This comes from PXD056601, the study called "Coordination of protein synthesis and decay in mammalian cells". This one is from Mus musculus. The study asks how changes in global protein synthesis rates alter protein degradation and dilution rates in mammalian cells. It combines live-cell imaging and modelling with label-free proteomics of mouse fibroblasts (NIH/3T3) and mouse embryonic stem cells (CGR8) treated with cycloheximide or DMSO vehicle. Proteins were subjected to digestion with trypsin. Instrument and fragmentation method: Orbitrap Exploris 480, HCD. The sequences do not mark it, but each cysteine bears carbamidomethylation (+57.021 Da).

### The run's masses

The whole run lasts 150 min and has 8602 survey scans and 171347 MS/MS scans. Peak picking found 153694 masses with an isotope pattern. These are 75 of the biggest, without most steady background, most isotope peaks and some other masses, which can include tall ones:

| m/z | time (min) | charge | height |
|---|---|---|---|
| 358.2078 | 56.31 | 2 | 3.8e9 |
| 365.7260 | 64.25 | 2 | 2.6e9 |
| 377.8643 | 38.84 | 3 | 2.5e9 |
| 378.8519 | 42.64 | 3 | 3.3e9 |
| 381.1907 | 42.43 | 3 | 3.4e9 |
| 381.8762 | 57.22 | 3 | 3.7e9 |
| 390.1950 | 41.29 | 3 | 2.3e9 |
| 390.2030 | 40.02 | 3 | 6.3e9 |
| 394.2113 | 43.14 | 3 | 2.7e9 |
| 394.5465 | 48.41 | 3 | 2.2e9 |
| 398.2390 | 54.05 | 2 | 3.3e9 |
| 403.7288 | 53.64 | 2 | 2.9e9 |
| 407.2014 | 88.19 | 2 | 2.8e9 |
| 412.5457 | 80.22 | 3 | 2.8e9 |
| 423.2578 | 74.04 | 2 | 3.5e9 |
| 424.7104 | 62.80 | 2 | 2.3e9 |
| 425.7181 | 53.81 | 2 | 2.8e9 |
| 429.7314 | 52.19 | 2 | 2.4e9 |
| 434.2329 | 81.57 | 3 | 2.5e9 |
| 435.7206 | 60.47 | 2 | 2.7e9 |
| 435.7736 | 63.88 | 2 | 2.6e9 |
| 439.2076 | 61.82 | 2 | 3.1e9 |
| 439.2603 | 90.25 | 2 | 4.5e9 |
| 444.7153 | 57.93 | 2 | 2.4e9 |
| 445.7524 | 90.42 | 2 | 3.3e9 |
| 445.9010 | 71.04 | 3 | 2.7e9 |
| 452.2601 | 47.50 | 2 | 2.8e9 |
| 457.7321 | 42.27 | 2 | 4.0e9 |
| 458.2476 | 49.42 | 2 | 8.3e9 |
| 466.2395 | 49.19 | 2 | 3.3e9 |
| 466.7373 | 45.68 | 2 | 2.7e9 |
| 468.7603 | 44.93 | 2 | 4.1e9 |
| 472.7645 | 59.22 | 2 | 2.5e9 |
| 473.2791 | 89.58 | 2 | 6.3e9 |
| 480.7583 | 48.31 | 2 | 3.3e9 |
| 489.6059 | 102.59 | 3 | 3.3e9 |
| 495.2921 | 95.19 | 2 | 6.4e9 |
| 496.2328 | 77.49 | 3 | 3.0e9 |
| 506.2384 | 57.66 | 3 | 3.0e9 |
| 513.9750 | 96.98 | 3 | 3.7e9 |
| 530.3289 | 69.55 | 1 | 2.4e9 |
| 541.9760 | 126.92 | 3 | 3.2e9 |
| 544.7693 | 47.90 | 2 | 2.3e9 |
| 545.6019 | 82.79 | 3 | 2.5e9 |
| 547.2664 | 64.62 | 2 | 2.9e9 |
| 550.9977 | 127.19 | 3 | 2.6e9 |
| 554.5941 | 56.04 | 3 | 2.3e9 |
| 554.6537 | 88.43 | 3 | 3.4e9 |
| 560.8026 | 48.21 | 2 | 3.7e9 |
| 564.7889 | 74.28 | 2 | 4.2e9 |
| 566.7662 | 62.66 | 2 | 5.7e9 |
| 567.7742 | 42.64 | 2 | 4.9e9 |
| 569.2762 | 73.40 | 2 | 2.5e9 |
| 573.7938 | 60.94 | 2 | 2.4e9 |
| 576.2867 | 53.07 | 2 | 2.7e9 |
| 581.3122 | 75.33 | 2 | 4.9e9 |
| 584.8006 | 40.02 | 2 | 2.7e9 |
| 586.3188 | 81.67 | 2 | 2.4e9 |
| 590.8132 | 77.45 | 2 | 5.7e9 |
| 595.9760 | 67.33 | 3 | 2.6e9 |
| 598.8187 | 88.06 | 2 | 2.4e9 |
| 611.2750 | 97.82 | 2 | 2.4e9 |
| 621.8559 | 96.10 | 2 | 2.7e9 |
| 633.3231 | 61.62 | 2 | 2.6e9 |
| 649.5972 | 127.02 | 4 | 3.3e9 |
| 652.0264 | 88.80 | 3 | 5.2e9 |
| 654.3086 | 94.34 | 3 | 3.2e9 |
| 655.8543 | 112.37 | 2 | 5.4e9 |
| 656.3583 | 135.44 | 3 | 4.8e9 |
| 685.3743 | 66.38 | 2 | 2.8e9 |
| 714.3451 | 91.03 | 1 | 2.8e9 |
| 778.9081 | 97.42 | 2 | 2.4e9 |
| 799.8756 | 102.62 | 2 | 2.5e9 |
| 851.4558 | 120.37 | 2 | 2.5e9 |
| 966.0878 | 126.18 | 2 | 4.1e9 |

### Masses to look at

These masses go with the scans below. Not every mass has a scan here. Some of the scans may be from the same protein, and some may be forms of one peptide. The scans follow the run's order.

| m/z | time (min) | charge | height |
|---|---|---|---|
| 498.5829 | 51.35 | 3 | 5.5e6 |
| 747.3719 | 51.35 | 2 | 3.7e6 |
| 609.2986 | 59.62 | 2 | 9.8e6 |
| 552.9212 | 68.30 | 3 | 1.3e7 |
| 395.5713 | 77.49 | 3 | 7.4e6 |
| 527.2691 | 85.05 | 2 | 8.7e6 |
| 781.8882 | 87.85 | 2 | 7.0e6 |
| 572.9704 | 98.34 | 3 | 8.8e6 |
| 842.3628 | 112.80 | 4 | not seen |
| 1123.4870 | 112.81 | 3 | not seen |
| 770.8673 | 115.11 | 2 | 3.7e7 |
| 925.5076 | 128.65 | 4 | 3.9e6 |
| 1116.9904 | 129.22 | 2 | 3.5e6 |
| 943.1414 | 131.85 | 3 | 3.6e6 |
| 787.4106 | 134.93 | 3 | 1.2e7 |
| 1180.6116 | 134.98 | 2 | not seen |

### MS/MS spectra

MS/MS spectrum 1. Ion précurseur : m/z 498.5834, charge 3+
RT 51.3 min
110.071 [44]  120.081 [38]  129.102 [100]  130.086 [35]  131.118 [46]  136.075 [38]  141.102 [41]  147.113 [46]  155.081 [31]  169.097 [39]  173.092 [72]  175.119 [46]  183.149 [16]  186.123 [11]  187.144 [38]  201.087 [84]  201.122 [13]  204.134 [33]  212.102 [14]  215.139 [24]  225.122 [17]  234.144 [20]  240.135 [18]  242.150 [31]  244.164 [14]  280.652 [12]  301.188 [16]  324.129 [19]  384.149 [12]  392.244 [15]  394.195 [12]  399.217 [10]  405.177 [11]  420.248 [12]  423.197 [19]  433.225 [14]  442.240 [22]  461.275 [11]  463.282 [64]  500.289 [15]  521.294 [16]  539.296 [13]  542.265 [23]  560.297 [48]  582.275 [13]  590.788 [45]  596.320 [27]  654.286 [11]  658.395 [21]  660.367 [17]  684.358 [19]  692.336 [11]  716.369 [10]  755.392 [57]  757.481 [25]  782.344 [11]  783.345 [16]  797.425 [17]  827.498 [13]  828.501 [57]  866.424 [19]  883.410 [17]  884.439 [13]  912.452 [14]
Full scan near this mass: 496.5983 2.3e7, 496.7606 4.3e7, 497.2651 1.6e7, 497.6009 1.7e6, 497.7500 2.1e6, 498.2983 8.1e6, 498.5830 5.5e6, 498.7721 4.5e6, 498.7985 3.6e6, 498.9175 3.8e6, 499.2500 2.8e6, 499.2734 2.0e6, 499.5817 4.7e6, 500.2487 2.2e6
Fragment assignments: 147.113: y1 | 204.134: y2 | 461.275: y5 | 660.367: y7 | 797.425: y8 | 399.217: y8^2 | 912.452: y9 | 542.265: y11^2 | 590.788: y12^2 | 394.195: y12^3 | 201.087: b2 | 129.102: y1-H2O | 130.086: y1-NH3 | 186.123: y2-H2O | 582.275: y12-NH3^2 | 173.092: a2 | 324.129: int DHA | 384.149: int PNGD | 110.071: immonium H
Top candidate: AELPNGDHAQSGLGK (99%)
Probably mixed in: LQAYTSVSK [z=2] - 234.144: y2 | 242.150: b2 | 420.248: y4 | 521.294: y5 | 684.358: y6 | 755.392: y7

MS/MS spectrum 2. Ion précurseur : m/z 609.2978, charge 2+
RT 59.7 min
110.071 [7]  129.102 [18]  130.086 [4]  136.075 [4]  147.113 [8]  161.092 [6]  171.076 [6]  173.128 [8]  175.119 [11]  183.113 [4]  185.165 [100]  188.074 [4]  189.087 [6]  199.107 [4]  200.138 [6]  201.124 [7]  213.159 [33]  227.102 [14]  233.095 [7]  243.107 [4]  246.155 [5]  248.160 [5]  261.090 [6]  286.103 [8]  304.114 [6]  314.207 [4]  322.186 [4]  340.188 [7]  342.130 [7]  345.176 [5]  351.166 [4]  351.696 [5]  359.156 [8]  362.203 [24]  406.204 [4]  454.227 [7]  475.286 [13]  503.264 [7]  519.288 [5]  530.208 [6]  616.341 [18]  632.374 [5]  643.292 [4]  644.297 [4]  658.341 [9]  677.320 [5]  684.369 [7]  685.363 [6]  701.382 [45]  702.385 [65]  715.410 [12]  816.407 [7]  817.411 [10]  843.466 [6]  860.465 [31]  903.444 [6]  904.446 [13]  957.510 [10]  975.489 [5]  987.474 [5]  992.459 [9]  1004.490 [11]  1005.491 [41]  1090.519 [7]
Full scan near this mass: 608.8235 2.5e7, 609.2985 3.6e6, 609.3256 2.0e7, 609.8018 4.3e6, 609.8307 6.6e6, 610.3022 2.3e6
Fragment assignments: 175.119: y1 | 246.155: y2 | 616.341: y5 | 715.410: y6 | 843.466: y7 | 957.510: y8 | 261.090: b2 | 233.095: a2
Top candidate: MENQVLQEAR (90%)
Probably mixed in: LVTSDPEINTK [z=2] - 147.113: y1 | 213.159: b2 | 248.160: y2 | 314.207: b3 | 362.203: y3 | 475.286: y4 | 701.382: y6 | 816.407: y7 | 903.444: y8 | 1004.490: y9

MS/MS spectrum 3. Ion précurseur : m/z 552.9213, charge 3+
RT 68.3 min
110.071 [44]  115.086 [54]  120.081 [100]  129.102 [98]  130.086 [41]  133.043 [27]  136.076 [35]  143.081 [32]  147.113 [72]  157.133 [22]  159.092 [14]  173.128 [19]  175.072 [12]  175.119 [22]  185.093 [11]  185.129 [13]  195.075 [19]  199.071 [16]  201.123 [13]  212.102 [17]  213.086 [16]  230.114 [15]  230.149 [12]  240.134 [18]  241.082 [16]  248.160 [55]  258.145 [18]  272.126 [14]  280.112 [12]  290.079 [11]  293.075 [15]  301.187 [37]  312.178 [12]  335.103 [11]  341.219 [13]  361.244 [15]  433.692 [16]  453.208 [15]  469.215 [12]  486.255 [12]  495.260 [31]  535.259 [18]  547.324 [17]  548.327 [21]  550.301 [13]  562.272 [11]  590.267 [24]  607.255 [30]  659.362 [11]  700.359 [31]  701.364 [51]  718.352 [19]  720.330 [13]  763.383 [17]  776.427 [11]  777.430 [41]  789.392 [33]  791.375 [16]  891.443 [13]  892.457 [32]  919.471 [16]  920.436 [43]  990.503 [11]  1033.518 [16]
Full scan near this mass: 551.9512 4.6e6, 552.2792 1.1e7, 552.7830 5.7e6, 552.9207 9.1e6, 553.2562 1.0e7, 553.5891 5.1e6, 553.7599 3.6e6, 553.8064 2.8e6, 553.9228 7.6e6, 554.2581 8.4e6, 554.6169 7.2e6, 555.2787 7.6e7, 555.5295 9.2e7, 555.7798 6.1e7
Fragment assignments: 147.113: y1 | 607.255: y5 | 791.375: y7 | 453.208: b4 | 590.267: b5 | 433.692: b7^2 | 469.215: b8^2 | 129.102: y1-H2O | 130.086: y1-NH3 | 258.145: y2-H2O | 175.072: a2 | 562.272: a5 | 110.071: immonium H | 120.081: immonium F
Top candidate: DSHLHFEAISDEEK (98%)

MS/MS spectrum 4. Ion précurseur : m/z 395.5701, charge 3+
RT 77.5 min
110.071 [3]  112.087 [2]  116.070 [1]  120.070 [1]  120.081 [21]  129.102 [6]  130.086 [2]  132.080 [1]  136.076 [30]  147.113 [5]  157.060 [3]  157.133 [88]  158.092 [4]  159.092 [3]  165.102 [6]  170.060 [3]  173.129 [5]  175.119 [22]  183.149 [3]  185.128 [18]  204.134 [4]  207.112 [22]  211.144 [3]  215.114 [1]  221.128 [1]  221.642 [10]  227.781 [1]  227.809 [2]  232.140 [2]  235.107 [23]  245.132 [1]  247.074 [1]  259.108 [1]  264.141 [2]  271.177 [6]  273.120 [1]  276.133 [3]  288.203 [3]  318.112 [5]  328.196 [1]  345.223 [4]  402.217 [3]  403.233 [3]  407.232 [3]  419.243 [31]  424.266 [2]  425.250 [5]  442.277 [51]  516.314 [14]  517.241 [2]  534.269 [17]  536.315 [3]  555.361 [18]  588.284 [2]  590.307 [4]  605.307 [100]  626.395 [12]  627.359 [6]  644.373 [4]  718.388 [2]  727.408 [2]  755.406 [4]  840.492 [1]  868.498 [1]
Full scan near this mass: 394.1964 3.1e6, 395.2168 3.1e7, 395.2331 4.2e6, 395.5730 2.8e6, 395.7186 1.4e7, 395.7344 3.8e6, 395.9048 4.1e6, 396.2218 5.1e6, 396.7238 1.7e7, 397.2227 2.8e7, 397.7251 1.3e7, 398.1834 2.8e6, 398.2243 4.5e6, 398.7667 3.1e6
Fragment assignments: none
Top candidate: unassigned

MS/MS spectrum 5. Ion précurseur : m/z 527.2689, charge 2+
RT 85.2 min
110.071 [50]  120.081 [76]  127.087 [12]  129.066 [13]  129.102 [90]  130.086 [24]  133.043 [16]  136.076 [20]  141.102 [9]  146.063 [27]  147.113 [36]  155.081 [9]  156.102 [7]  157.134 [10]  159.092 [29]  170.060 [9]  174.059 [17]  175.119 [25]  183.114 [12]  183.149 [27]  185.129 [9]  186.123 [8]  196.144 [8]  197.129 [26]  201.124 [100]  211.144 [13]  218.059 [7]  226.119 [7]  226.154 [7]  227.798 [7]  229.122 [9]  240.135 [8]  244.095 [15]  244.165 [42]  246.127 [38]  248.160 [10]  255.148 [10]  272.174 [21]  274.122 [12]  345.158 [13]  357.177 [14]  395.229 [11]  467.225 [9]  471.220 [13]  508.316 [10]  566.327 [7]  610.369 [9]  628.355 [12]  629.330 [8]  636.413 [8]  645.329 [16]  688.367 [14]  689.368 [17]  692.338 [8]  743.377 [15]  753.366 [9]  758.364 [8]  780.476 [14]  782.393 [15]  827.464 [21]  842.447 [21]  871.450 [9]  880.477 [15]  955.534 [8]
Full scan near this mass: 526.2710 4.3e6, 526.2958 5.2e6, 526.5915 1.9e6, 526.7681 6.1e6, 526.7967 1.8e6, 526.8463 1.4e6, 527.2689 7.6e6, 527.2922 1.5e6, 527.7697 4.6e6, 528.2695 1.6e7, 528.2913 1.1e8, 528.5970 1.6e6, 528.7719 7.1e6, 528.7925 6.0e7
Fragment assignments: 147.113: y1 | 248.160: y2 | 395.229: y3 | 508.316: y4 | 636.413: y5 | 880.477: y7 | 174.059: b1 | 129.102: y1-H2O | 130.086: y1-NH3 | 146.063: a1 | 120.081: immonium F
Top candidate: (ac)-MDEKLFTK (99%)

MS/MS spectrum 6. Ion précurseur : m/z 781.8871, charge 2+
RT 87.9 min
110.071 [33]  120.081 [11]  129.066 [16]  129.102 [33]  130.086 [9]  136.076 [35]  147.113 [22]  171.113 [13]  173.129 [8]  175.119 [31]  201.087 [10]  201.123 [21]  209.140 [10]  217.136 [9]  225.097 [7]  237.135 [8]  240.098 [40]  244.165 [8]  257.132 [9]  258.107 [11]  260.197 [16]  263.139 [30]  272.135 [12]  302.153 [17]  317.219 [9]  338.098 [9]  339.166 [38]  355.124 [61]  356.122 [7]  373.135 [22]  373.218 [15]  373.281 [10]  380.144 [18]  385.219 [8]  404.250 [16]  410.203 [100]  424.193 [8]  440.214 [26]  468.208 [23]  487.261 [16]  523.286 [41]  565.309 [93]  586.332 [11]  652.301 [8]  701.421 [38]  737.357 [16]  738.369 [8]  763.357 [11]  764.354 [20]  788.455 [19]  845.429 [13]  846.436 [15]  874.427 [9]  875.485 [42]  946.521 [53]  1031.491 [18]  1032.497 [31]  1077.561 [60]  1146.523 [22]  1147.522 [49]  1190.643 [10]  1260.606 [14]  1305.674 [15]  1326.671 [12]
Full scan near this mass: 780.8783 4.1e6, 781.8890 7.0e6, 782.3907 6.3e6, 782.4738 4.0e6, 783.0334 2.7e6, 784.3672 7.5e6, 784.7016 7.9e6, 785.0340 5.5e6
Fragment assignments: 147.113: y1 | 260.197: y2 | 317.219: y3 | 404.250: y4 | 701.421: y7 | 788.455: y8 | 875.485: y9 | 946.521: y10 | 1077.561: y11 | 1190.643: y12 | 1305.674: y13 | 258.107: b2 | 373.135: b3 | 129.102: y1-H2O | 130.086: y1-NH3 | 240.098: b2-H2O | 355.124: b3-H2O | 468.208: b4-H2O
Top candidate: EQDIMASSPSLSGIK (99%)

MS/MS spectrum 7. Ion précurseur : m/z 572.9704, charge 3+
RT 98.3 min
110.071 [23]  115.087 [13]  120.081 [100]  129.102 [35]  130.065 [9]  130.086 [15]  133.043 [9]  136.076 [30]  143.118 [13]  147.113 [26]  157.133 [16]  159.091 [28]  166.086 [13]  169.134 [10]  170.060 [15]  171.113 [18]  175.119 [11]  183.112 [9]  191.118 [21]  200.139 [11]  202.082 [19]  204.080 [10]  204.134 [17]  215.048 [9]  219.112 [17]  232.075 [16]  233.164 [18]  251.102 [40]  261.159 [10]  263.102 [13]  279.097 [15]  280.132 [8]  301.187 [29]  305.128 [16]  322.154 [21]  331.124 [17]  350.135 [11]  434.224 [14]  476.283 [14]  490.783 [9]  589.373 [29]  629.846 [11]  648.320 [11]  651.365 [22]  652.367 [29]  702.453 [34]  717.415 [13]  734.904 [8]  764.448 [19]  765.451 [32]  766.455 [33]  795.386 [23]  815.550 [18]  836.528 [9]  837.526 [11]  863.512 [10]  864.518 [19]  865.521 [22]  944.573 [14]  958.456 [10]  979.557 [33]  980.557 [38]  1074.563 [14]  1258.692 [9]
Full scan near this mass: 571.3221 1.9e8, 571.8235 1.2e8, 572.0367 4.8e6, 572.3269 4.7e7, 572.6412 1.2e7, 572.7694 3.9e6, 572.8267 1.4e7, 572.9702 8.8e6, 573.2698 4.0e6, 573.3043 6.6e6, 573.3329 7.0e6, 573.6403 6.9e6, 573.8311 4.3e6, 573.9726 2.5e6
Fragment assignments: 147.113: y1 | 717.415: y6 | 1074.563: y9 | 1258.692: y11 | 629.846: y11^2 | 232.075: b2 | 129.102: y1-H2O | 130.086: y1-NH3 | 734.904: y13-NH3^2 | 204.080: a2 | 133.043: immonium C(cam)
Top candidate: ACQVALDEIKAELEK (90%)
Probably mixed in: SNELLLLTSR [z=2] - 175.119: y1 | 202.082: b2 | 331.124: b3 | 476.283: y4 | 702.453: y6 | 944.573: y8

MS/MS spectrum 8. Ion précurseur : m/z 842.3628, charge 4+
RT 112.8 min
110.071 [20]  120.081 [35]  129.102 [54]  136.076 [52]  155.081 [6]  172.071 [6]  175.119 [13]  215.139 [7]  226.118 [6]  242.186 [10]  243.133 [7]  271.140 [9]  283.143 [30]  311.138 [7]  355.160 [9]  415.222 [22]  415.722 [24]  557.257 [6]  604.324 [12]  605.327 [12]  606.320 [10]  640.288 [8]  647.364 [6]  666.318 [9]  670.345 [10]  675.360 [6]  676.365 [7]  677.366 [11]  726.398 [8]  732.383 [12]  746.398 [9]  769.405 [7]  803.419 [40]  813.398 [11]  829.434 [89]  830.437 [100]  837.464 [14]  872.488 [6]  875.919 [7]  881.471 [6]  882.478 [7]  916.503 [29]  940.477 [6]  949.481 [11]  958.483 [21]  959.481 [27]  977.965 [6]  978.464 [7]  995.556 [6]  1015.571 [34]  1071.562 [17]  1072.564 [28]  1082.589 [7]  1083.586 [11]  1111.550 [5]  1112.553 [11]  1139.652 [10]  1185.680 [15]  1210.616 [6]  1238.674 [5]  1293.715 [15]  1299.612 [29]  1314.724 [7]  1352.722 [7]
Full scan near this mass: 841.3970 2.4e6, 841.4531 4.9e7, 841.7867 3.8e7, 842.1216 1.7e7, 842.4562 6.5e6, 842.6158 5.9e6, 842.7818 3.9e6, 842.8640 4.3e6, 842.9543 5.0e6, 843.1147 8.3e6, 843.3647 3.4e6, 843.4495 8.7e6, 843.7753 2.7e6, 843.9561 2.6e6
Fragment assignments: 175.119: y1 | 666.318: y5 | 813.398: y6 | 1299.612: y10 | 875.919: y14^2 | 977.965: y16^2 | 311.138: b2 | 283.143: a2 | 110.071: immonium H | 120.081: immonium F | 136.076: immonium Y | 978.464: y16^2 iso1
Top candidate: YFEMTHNVDDCGFSLNHPNQFFFESQR (90%)
Probably mixed in: LKPEQLGDISVGNVLEPGAGAVMAR [z=3] - 242.186: b2 | 604.324: y6 | 675.360: y7 | 732.383: y8 | 829.434: y9 | 881.471: b8 | 958.483: y10 | 1071.562: y11

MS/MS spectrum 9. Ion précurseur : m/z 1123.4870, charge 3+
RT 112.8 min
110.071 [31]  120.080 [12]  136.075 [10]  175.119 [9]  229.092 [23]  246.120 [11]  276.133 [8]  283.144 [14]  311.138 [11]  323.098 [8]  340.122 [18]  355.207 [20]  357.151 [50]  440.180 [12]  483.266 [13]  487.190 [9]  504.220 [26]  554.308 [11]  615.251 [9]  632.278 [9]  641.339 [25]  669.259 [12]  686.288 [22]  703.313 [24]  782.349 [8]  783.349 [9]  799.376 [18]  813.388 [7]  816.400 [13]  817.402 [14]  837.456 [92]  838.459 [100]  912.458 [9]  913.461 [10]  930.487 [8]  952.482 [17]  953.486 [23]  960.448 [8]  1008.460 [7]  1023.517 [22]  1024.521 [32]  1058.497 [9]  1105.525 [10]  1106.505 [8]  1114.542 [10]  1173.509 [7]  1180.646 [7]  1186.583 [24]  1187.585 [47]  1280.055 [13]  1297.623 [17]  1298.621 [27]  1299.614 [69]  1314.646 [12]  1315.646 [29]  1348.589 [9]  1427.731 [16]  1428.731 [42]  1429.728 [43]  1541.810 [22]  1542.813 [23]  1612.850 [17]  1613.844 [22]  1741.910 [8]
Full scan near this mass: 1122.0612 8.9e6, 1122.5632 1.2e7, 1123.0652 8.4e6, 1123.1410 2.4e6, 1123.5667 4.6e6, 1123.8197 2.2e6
Fragment assignments: 175.119: y1 | 813.388: y6 | 960.448: y7 | 1299.614: y10 | 1173.509: y19^2 | 1280.055: y21^2 | 1348.589: y22^2 | 311.138: b2 | 440.180: b3 | 283.144: a2 | 110.071: immonium H | 120.080: immonium F | 136.075: immonium Y
Top candidate: YFEMTHNVDDCGFSLN(deam)HPNQFFFESQR via the M+1 peak (60%) or YFEMTHN(deam)VDDCGFSLNHPNQFFFESQR via the M+1 peak (15%) or YFEMTHNVDDCGFSLNHPNQFFFESQR via the M+2 peak (10%)
Either deamidation, or the instrument picked a heavier isotope.

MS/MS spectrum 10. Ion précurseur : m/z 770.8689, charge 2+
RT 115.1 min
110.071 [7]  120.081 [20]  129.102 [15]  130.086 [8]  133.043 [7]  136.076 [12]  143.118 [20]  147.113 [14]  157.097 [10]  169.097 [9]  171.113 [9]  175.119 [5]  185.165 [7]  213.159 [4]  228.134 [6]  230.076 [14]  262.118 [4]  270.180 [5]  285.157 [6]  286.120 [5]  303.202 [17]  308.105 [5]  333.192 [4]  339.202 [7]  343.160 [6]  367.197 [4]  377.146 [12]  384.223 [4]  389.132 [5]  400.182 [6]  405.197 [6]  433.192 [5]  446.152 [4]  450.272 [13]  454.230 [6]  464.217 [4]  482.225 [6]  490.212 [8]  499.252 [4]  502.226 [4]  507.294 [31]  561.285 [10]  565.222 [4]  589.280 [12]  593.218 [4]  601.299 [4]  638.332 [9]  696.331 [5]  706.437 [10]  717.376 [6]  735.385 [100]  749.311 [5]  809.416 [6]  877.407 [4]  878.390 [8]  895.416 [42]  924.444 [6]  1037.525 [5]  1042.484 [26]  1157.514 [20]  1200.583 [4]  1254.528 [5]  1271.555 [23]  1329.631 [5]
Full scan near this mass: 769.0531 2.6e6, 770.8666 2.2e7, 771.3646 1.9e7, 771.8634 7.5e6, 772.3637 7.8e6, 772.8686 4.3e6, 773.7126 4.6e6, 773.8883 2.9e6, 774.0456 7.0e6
Fragment assignments: 147.113: y1 | 303.202: y3 | 450.272: y4 | 507.294: y5 | 638.332: y6 | 735.385: y7 | 895.416: y8 | 1042.484: y9 | 1157.514: y10 | 1271.555: y11 | 157.097: b2 | 270.180: b3 | 384.223: b4 | 499.252: b5 | 130.086: y1-NH3 | 878.390: y8-NH3 | 1254.528: y11-NH3 | 367.197: b4-NH3 | 482.225: b5-NH3 | 129.102: a2 | 143.118: int GI-CO | 171.113: int GI | 228.134: int IN | 230.076: int ND | 262.118: int GFG | 285.157: int GIN | 286.120: int PMG | 308.105: int FC | 343.160: int IND | 377.146: int NDF | 389.132: int CPM | 400.182: int GIND | 433.192: int PMGF | 446.152: int CPMG | 490.212: int PMGFG | 589.280: int PMGFGV | 120.081: immonium F | 133.043: immonium C(cam)
Top candidate: VGINDFCPMGFGVK (99%)
Probably mixed in: IVEYLDIGFDTTR [z=2] - 175.119: y1 | 213.159: b2 | 696.331: y6 | 809.416: y7 | 924.444: y8 | 1037.525: y9 | 1200.583: y10 | 1329.631: y11

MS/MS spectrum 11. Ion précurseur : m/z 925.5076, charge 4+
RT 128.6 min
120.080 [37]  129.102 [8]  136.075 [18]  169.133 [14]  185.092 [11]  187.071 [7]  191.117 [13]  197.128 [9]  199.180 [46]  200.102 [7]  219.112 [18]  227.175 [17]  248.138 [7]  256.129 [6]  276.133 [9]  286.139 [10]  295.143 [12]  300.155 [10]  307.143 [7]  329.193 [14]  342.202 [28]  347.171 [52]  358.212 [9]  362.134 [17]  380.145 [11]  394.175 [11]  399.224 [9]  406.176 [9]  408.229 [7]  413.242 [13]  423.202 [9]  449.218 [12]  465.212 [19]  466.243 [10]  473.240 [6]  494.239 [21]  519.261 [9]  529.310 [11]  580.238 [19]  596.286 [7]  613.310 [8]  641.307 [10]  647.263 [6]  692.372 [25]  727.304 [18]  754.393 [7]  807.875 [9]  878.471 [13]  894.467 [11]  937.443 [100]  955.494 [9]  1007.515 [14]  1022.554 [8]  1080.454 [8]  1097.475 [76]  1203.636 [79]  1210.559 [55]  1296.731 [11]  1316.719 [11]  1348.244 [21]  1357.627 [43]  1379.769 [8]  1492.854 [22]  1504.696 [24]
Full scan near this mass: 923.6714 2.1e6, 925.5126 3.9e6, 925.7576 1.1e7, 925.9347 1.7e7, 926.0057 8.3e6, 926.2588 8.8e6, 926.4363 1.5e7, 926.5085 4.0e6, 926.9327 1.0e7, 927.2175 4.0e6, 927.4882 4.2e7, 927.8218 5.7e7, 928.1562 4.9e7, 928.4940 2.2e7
Fragment assignments: 329.193: y3 | 529.310: y5 | 692.372: y6 | 878.471: y8 | 1007.515: y9 | 1203.636: y11 | 1316.719: y12 | 1348.244: y24^2 | 227.175: b2 | 342.202: b3 | 413.242: b4 | 199.180: a2 | 286.139: int DAV | 300.155: int LDA | 358.212: int PFL | 362.134: int DTY-H2O | 380.145: int DTY | 399.224: int LDAV | 120.080: immonium F | 136.075: immonium Y
Top candidate: LLDAVDTYIPVPTRDLDKPFLLPVESVYSIPGR (90%)
Probably mixed in: FAQFFLCPLFDASCK [z=2] - 219.112: b2 | 307.143: y2 | 347.171: b3 | 394.175: y3 | 465.212: y4 | 494.239: b4 | 580.238: y5 | 641.307: b5 | 727.304: y6 | 754.393: b6 | 937.443: y8 | 1097.475: y9 | 1210.559: y10 | 1357.627: y11 | 1504.696: y12

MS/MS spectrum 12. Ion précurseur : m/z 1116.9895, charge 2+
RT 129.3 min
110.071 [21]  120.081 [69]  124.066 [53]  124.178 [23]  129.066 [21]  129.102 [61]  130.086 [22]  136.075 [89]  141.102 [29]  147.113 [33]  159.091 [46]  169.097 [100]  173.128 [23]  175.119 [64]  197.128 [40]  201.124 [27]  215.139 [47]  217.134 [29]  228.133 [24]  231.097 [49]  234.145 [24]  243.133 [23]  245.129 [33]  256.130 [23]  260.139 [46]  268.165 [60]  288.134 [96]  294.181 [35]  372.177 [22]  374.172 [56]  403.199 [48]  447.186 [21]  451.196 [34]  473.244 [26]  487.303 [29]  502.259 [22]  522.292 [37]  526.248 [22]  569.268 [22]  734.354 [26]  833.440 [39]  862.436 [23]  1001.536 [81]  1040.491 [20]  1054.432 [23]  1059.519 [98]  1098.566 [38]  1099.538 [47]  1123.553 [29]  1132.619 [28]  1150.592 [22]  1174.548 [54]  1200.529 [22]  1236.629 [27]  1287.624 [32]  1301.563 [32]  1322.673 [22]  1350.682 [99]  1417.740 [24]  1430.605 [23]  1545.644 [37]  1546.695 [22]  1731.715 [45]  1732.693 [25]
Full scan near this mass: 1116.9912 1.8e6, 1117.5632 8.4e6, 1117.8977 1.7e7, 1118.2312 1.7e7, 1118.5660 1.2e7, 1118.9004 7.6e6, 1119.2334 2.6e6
Fragment assignments: 147.113: y1 | 294.181: y2 | 522.292: y4 | 1040.491: y8 | 1200.529: y9 | 1301.563: y10 | 1430.605: y11 | 1545.644: y12 | 1731.715: y13 | 403.199: b4 | 502.259: b5 | 129.102: y1-H2O | 130.086: y1-NH3 | 120.081: immonium F | 159.091: immonium W
Top candidate: FSPAVWDETCNCMLDIFK (99%)
Probably mixed in: LTRPGSSYFNLNPFEVLQIDPEVTDEEIK [z=3] - 215.139: b2 | 734.354: y6 | 862.436: b8 | 1059.519: y9 | 1123.553: b10 | 1174.548: y10 | 1236.629: b11 | 1287.624: y11 | 1350.682: b12

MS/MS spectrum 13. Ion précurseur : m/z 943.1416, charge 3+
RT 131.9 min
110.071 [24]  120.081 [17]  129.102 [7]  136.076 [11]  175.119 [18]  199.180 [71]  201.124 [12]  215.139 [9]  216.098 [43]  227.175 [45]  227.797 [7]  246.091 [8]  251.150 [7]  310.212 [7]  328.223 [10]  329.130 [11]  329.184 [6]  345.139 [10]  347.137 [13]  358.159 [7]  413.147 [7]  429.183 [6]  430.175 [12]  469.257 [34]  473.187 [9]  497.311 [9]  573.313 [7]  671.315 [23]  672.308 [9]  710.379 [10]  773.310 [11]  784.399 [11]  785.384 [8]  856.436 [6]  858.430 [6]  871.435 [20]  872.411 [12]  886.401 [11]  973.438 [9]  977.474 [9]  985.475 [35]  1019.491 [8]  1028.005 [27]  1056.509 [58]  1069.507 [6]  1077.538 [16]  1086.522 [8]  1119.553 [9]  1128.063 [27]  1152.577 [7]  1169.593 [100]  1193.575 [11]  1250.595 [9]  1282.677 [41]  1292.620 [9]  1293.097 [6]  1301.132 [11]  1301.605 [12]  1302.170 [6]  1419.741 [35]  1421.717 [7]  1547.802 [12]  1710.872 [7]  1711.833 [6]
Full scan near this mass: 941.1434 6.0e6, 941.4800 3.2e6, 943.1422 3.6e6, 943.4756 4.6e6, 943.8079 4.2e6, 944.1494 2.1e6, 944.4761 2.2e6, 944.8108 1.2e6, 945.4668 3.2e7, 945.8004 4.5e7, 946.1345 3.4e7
Fragment assignments: 175.119: y1 | 469.257: y3 | 671.315: y5 | 784.399: y6 | 871.435: y7 | 985.475: y8 | 1056.509: y9 | 1169.593: y10 | 1282.677: y11 | 1419.741: y12 | 710.379: y12^2 | 1547.802: y13 | 1710.872: y14 | 977.474: y16^2 | 1028.005: y17^2 | 1077.538: y18^2 | 1128.063: y19^2 | 1193.575: y20^2 | 1250.595: y21^2 | 1301.132: y22^2 | 227.175: b2 | 328.223: b3 | 573.313: b5 | 1152.577: y10-NH3 | 1019.491: y17-NH3^2 | 1119.553: y19-NH3^2 | 1292.620: y22-NH3^2 | 310.212: b3-H2O | 199.180: a2 | 201.124: int TV | 215.139: int LT | 216.098: int TN | 246.091: int NM | 251.150: int HI | 329.130: int TNM-H2O | 329.184: int LTN | 345.139: int TNE | 347.137: int TNM | 110.071: immonium H | 120.081: immonium F | 136.076: immonium Y
Top candidate: LLTNMTVTNEYQHILANSISDFFR (99%)

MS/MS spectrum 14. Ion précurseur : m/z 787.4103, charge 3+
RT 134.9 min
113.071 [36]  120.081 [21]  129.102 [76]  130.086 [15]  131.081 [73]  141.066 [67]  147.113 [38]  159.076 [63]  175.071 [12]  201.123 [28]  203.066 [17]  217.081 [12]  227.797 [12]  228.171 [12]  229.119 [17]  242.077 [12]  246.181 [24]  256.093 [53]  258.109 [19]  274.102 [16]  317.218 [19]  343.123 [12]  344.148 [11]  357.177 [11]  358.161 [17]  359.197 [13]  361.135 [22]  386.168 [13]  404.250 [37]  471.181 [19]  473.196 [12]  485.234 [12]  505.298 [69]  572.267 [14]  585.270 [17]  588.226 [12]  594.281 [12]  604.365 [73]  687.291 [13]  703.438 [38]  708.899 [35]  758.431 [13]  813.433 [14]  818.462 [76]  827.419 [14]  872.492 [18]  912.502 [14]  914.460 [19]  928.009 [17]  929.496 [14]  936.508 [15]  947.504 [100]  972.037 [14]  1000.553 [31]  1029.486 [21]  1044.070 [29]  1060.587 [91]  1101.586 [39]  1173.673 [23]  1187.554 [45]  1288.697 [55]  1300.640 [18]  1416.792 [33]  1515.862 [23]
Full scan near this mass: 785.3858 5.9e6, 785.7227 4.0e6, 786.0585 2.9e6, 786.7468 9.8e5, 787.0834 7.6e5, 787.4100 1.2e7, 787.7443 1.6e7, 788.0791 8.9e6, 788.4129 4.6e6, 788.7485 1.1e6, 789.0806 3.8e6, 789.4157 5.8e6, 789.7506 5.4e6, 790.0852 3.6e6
Fragment assignments: 147.113: y1 | 246.181: y2 | 317.218: y3 | 404.250: y4 | 505.298: y5 | 604.365: y6 | 703.438: y7 | 818.462: y8 | 947.504: y9 | 1060.587: y10 | 1173.673: y11 | 1288.697: y12 | 1416.792: y13 | 708.899: y13^2 | 1515.862: y14 | 758.431: y14^2 | 872.492: y16^2 | 972.037: y18^2 | 1000.553: y19^2 | 1044.070: y20^2 | 1101.586: y21^2 | 159.076: b2 | 274.102: b3 | 361.135: b4 | 1187.554: b12 | 594.281: b12^2 | 1300.640: b13 | 129.102: y1-H2O | 130.086: y1-NH3 | 228.171: y2-H2O | 929.496: y9-H2O | 928.009: y17-NH3^2 | 141.066: b2-H2O | 256.093: b3-H2O | 343.123: b4-H2O | 471.181: b6-H2O | 585.270: b12-H2O^2 | 131.081: a2 | 175.071: int DS-CO | 201.123: int VT | 203.066: int DS | 217.081: int TD | 229.119: int EV | 258.109: int QE | 357.177: int QEV | 358.161: int LED | 386.168: int GAQE
Top candidate: GTDSGAQEVVKDILEDVVTSAVK (99%)

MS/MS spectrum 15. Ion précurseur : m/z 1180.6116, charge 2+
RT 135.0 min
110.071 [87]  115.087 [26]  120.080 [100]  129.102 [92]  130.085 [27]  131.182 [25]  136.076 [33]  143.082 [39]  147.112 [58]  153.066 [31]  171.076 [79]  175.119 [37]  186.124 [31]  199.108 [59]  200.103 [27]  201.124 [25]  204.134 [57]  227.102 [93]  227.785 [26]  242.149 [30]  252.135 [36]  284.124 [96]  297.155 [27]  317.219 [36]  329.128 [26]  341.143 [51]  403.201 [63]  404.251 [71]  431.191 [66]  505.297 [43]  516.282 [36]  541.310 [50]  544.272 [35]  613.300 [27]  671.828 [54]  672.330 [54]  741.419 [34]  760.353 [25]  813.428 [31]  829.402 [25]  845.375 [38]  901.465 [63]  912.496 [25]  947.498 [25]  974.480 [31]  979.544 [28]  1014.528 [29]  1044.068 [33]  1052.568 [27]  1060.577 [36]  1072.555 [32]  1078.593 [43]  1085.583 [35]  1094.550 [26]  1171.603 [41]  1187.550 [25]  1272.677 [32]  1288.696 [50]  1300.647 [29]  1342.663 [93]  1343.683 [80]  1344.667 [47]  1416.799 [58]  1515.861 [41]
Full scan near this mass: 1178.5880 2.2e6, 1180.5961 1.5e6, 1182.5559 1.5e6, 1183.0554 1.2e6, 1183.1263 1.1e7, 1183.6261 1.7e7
Same neutral mass as scan 14, at another charge and at about the same time. Recurring here: scan 14's y4, y5, y9, y10, y12, y13, y14 and y20^2.
Fragment assignments: 147.112: y1 | 317.219: y3 | 404.251: y4 | 505.297: y5 | 947.498: y9 | 1060.577: y10 | 1288.696: y12 | 1416.799: y13 | 1515.861: y14 | 1044.068: y20^2 | 845.375: b9 | 1187.550: b12 | 1300.647: b13 | 829.402: b16^2 | 129.102: y1-H2O | 130.085: y1-NH3 | 1171.603: precursor-H2O^2
Top candidate: GTDSGAQEVVKDILEDVVTSAVK (99%)

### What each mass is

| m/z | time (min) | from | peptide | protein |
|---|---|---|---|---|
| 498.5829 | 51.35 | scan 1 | AELPNGDHAQSGLGK | Arfgef2 |
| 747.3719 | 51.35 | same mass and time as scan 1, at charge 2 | AELPNGDHAQSGLGK | Arfgef2 |
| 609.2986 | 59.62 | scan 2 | MENQVLQEAR | Arfgef2 |
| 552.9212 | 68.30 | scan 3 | DSHLHFEAISDEEK | Prim2 |
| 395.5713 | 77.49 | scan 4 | not assigned | - |
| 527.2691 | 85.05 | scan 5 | (ac)-MDEKLFTK | Ppp2ca |
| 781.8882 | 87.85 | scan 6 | EQDIMASSPSLSGIK | Prim2 |
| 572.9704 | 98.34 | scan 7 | ACQVALDEIKAELEK | Arfgef2 |
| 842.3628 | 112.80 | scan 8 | YFEMTHNVDDCGFSLNHPNQFFFESQR | Prim2 |
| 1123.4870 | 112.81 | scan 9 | YFEMTHNVDDCGFSLN(deam)HPNQFFFESQR via the M+1 peak (uncertain) | Prim2 |
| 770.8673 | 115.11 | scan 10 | VGINDFCPMGFGVK | Bgn |
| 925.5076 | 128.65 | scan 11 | LLDAVDTYIPVPTRDLDKPFLLPVESVYSIPGR | Tufm |
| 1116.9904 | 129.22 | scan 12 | FSPAVWDETCNCMLDIFK | Arfgef2 |
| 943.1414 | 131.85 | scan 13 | LLTNMTVTNEYQHILANSISDFFR | Armcx3 |
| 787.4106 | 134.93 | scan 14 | GTDSGAQEVVKDILEDVVTSAVK | Arfgef2 |
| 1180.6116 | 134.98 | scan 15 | GTDSGAQEVVKDILEDVVTSAVK | Arfgef2 |

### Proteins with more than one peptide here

- Scans 1, 2, 7, 12, 14 and 15: 5 peptides of Brefeldin A-inhibited guanine nucleotide-exchange protein 2 (Arfgef2, A2A5R2). These scans cover residues 35-49, 197-206, 248-262, 287-309 and 1469-1486 of its 1792 residues.
- Scans 3, 6, 8 and 9: 3 peptides of DNA primase large subunit (Prim2, P33610). These scans cover residues 146-159, 163-177 and 427-453 of its 505 residues.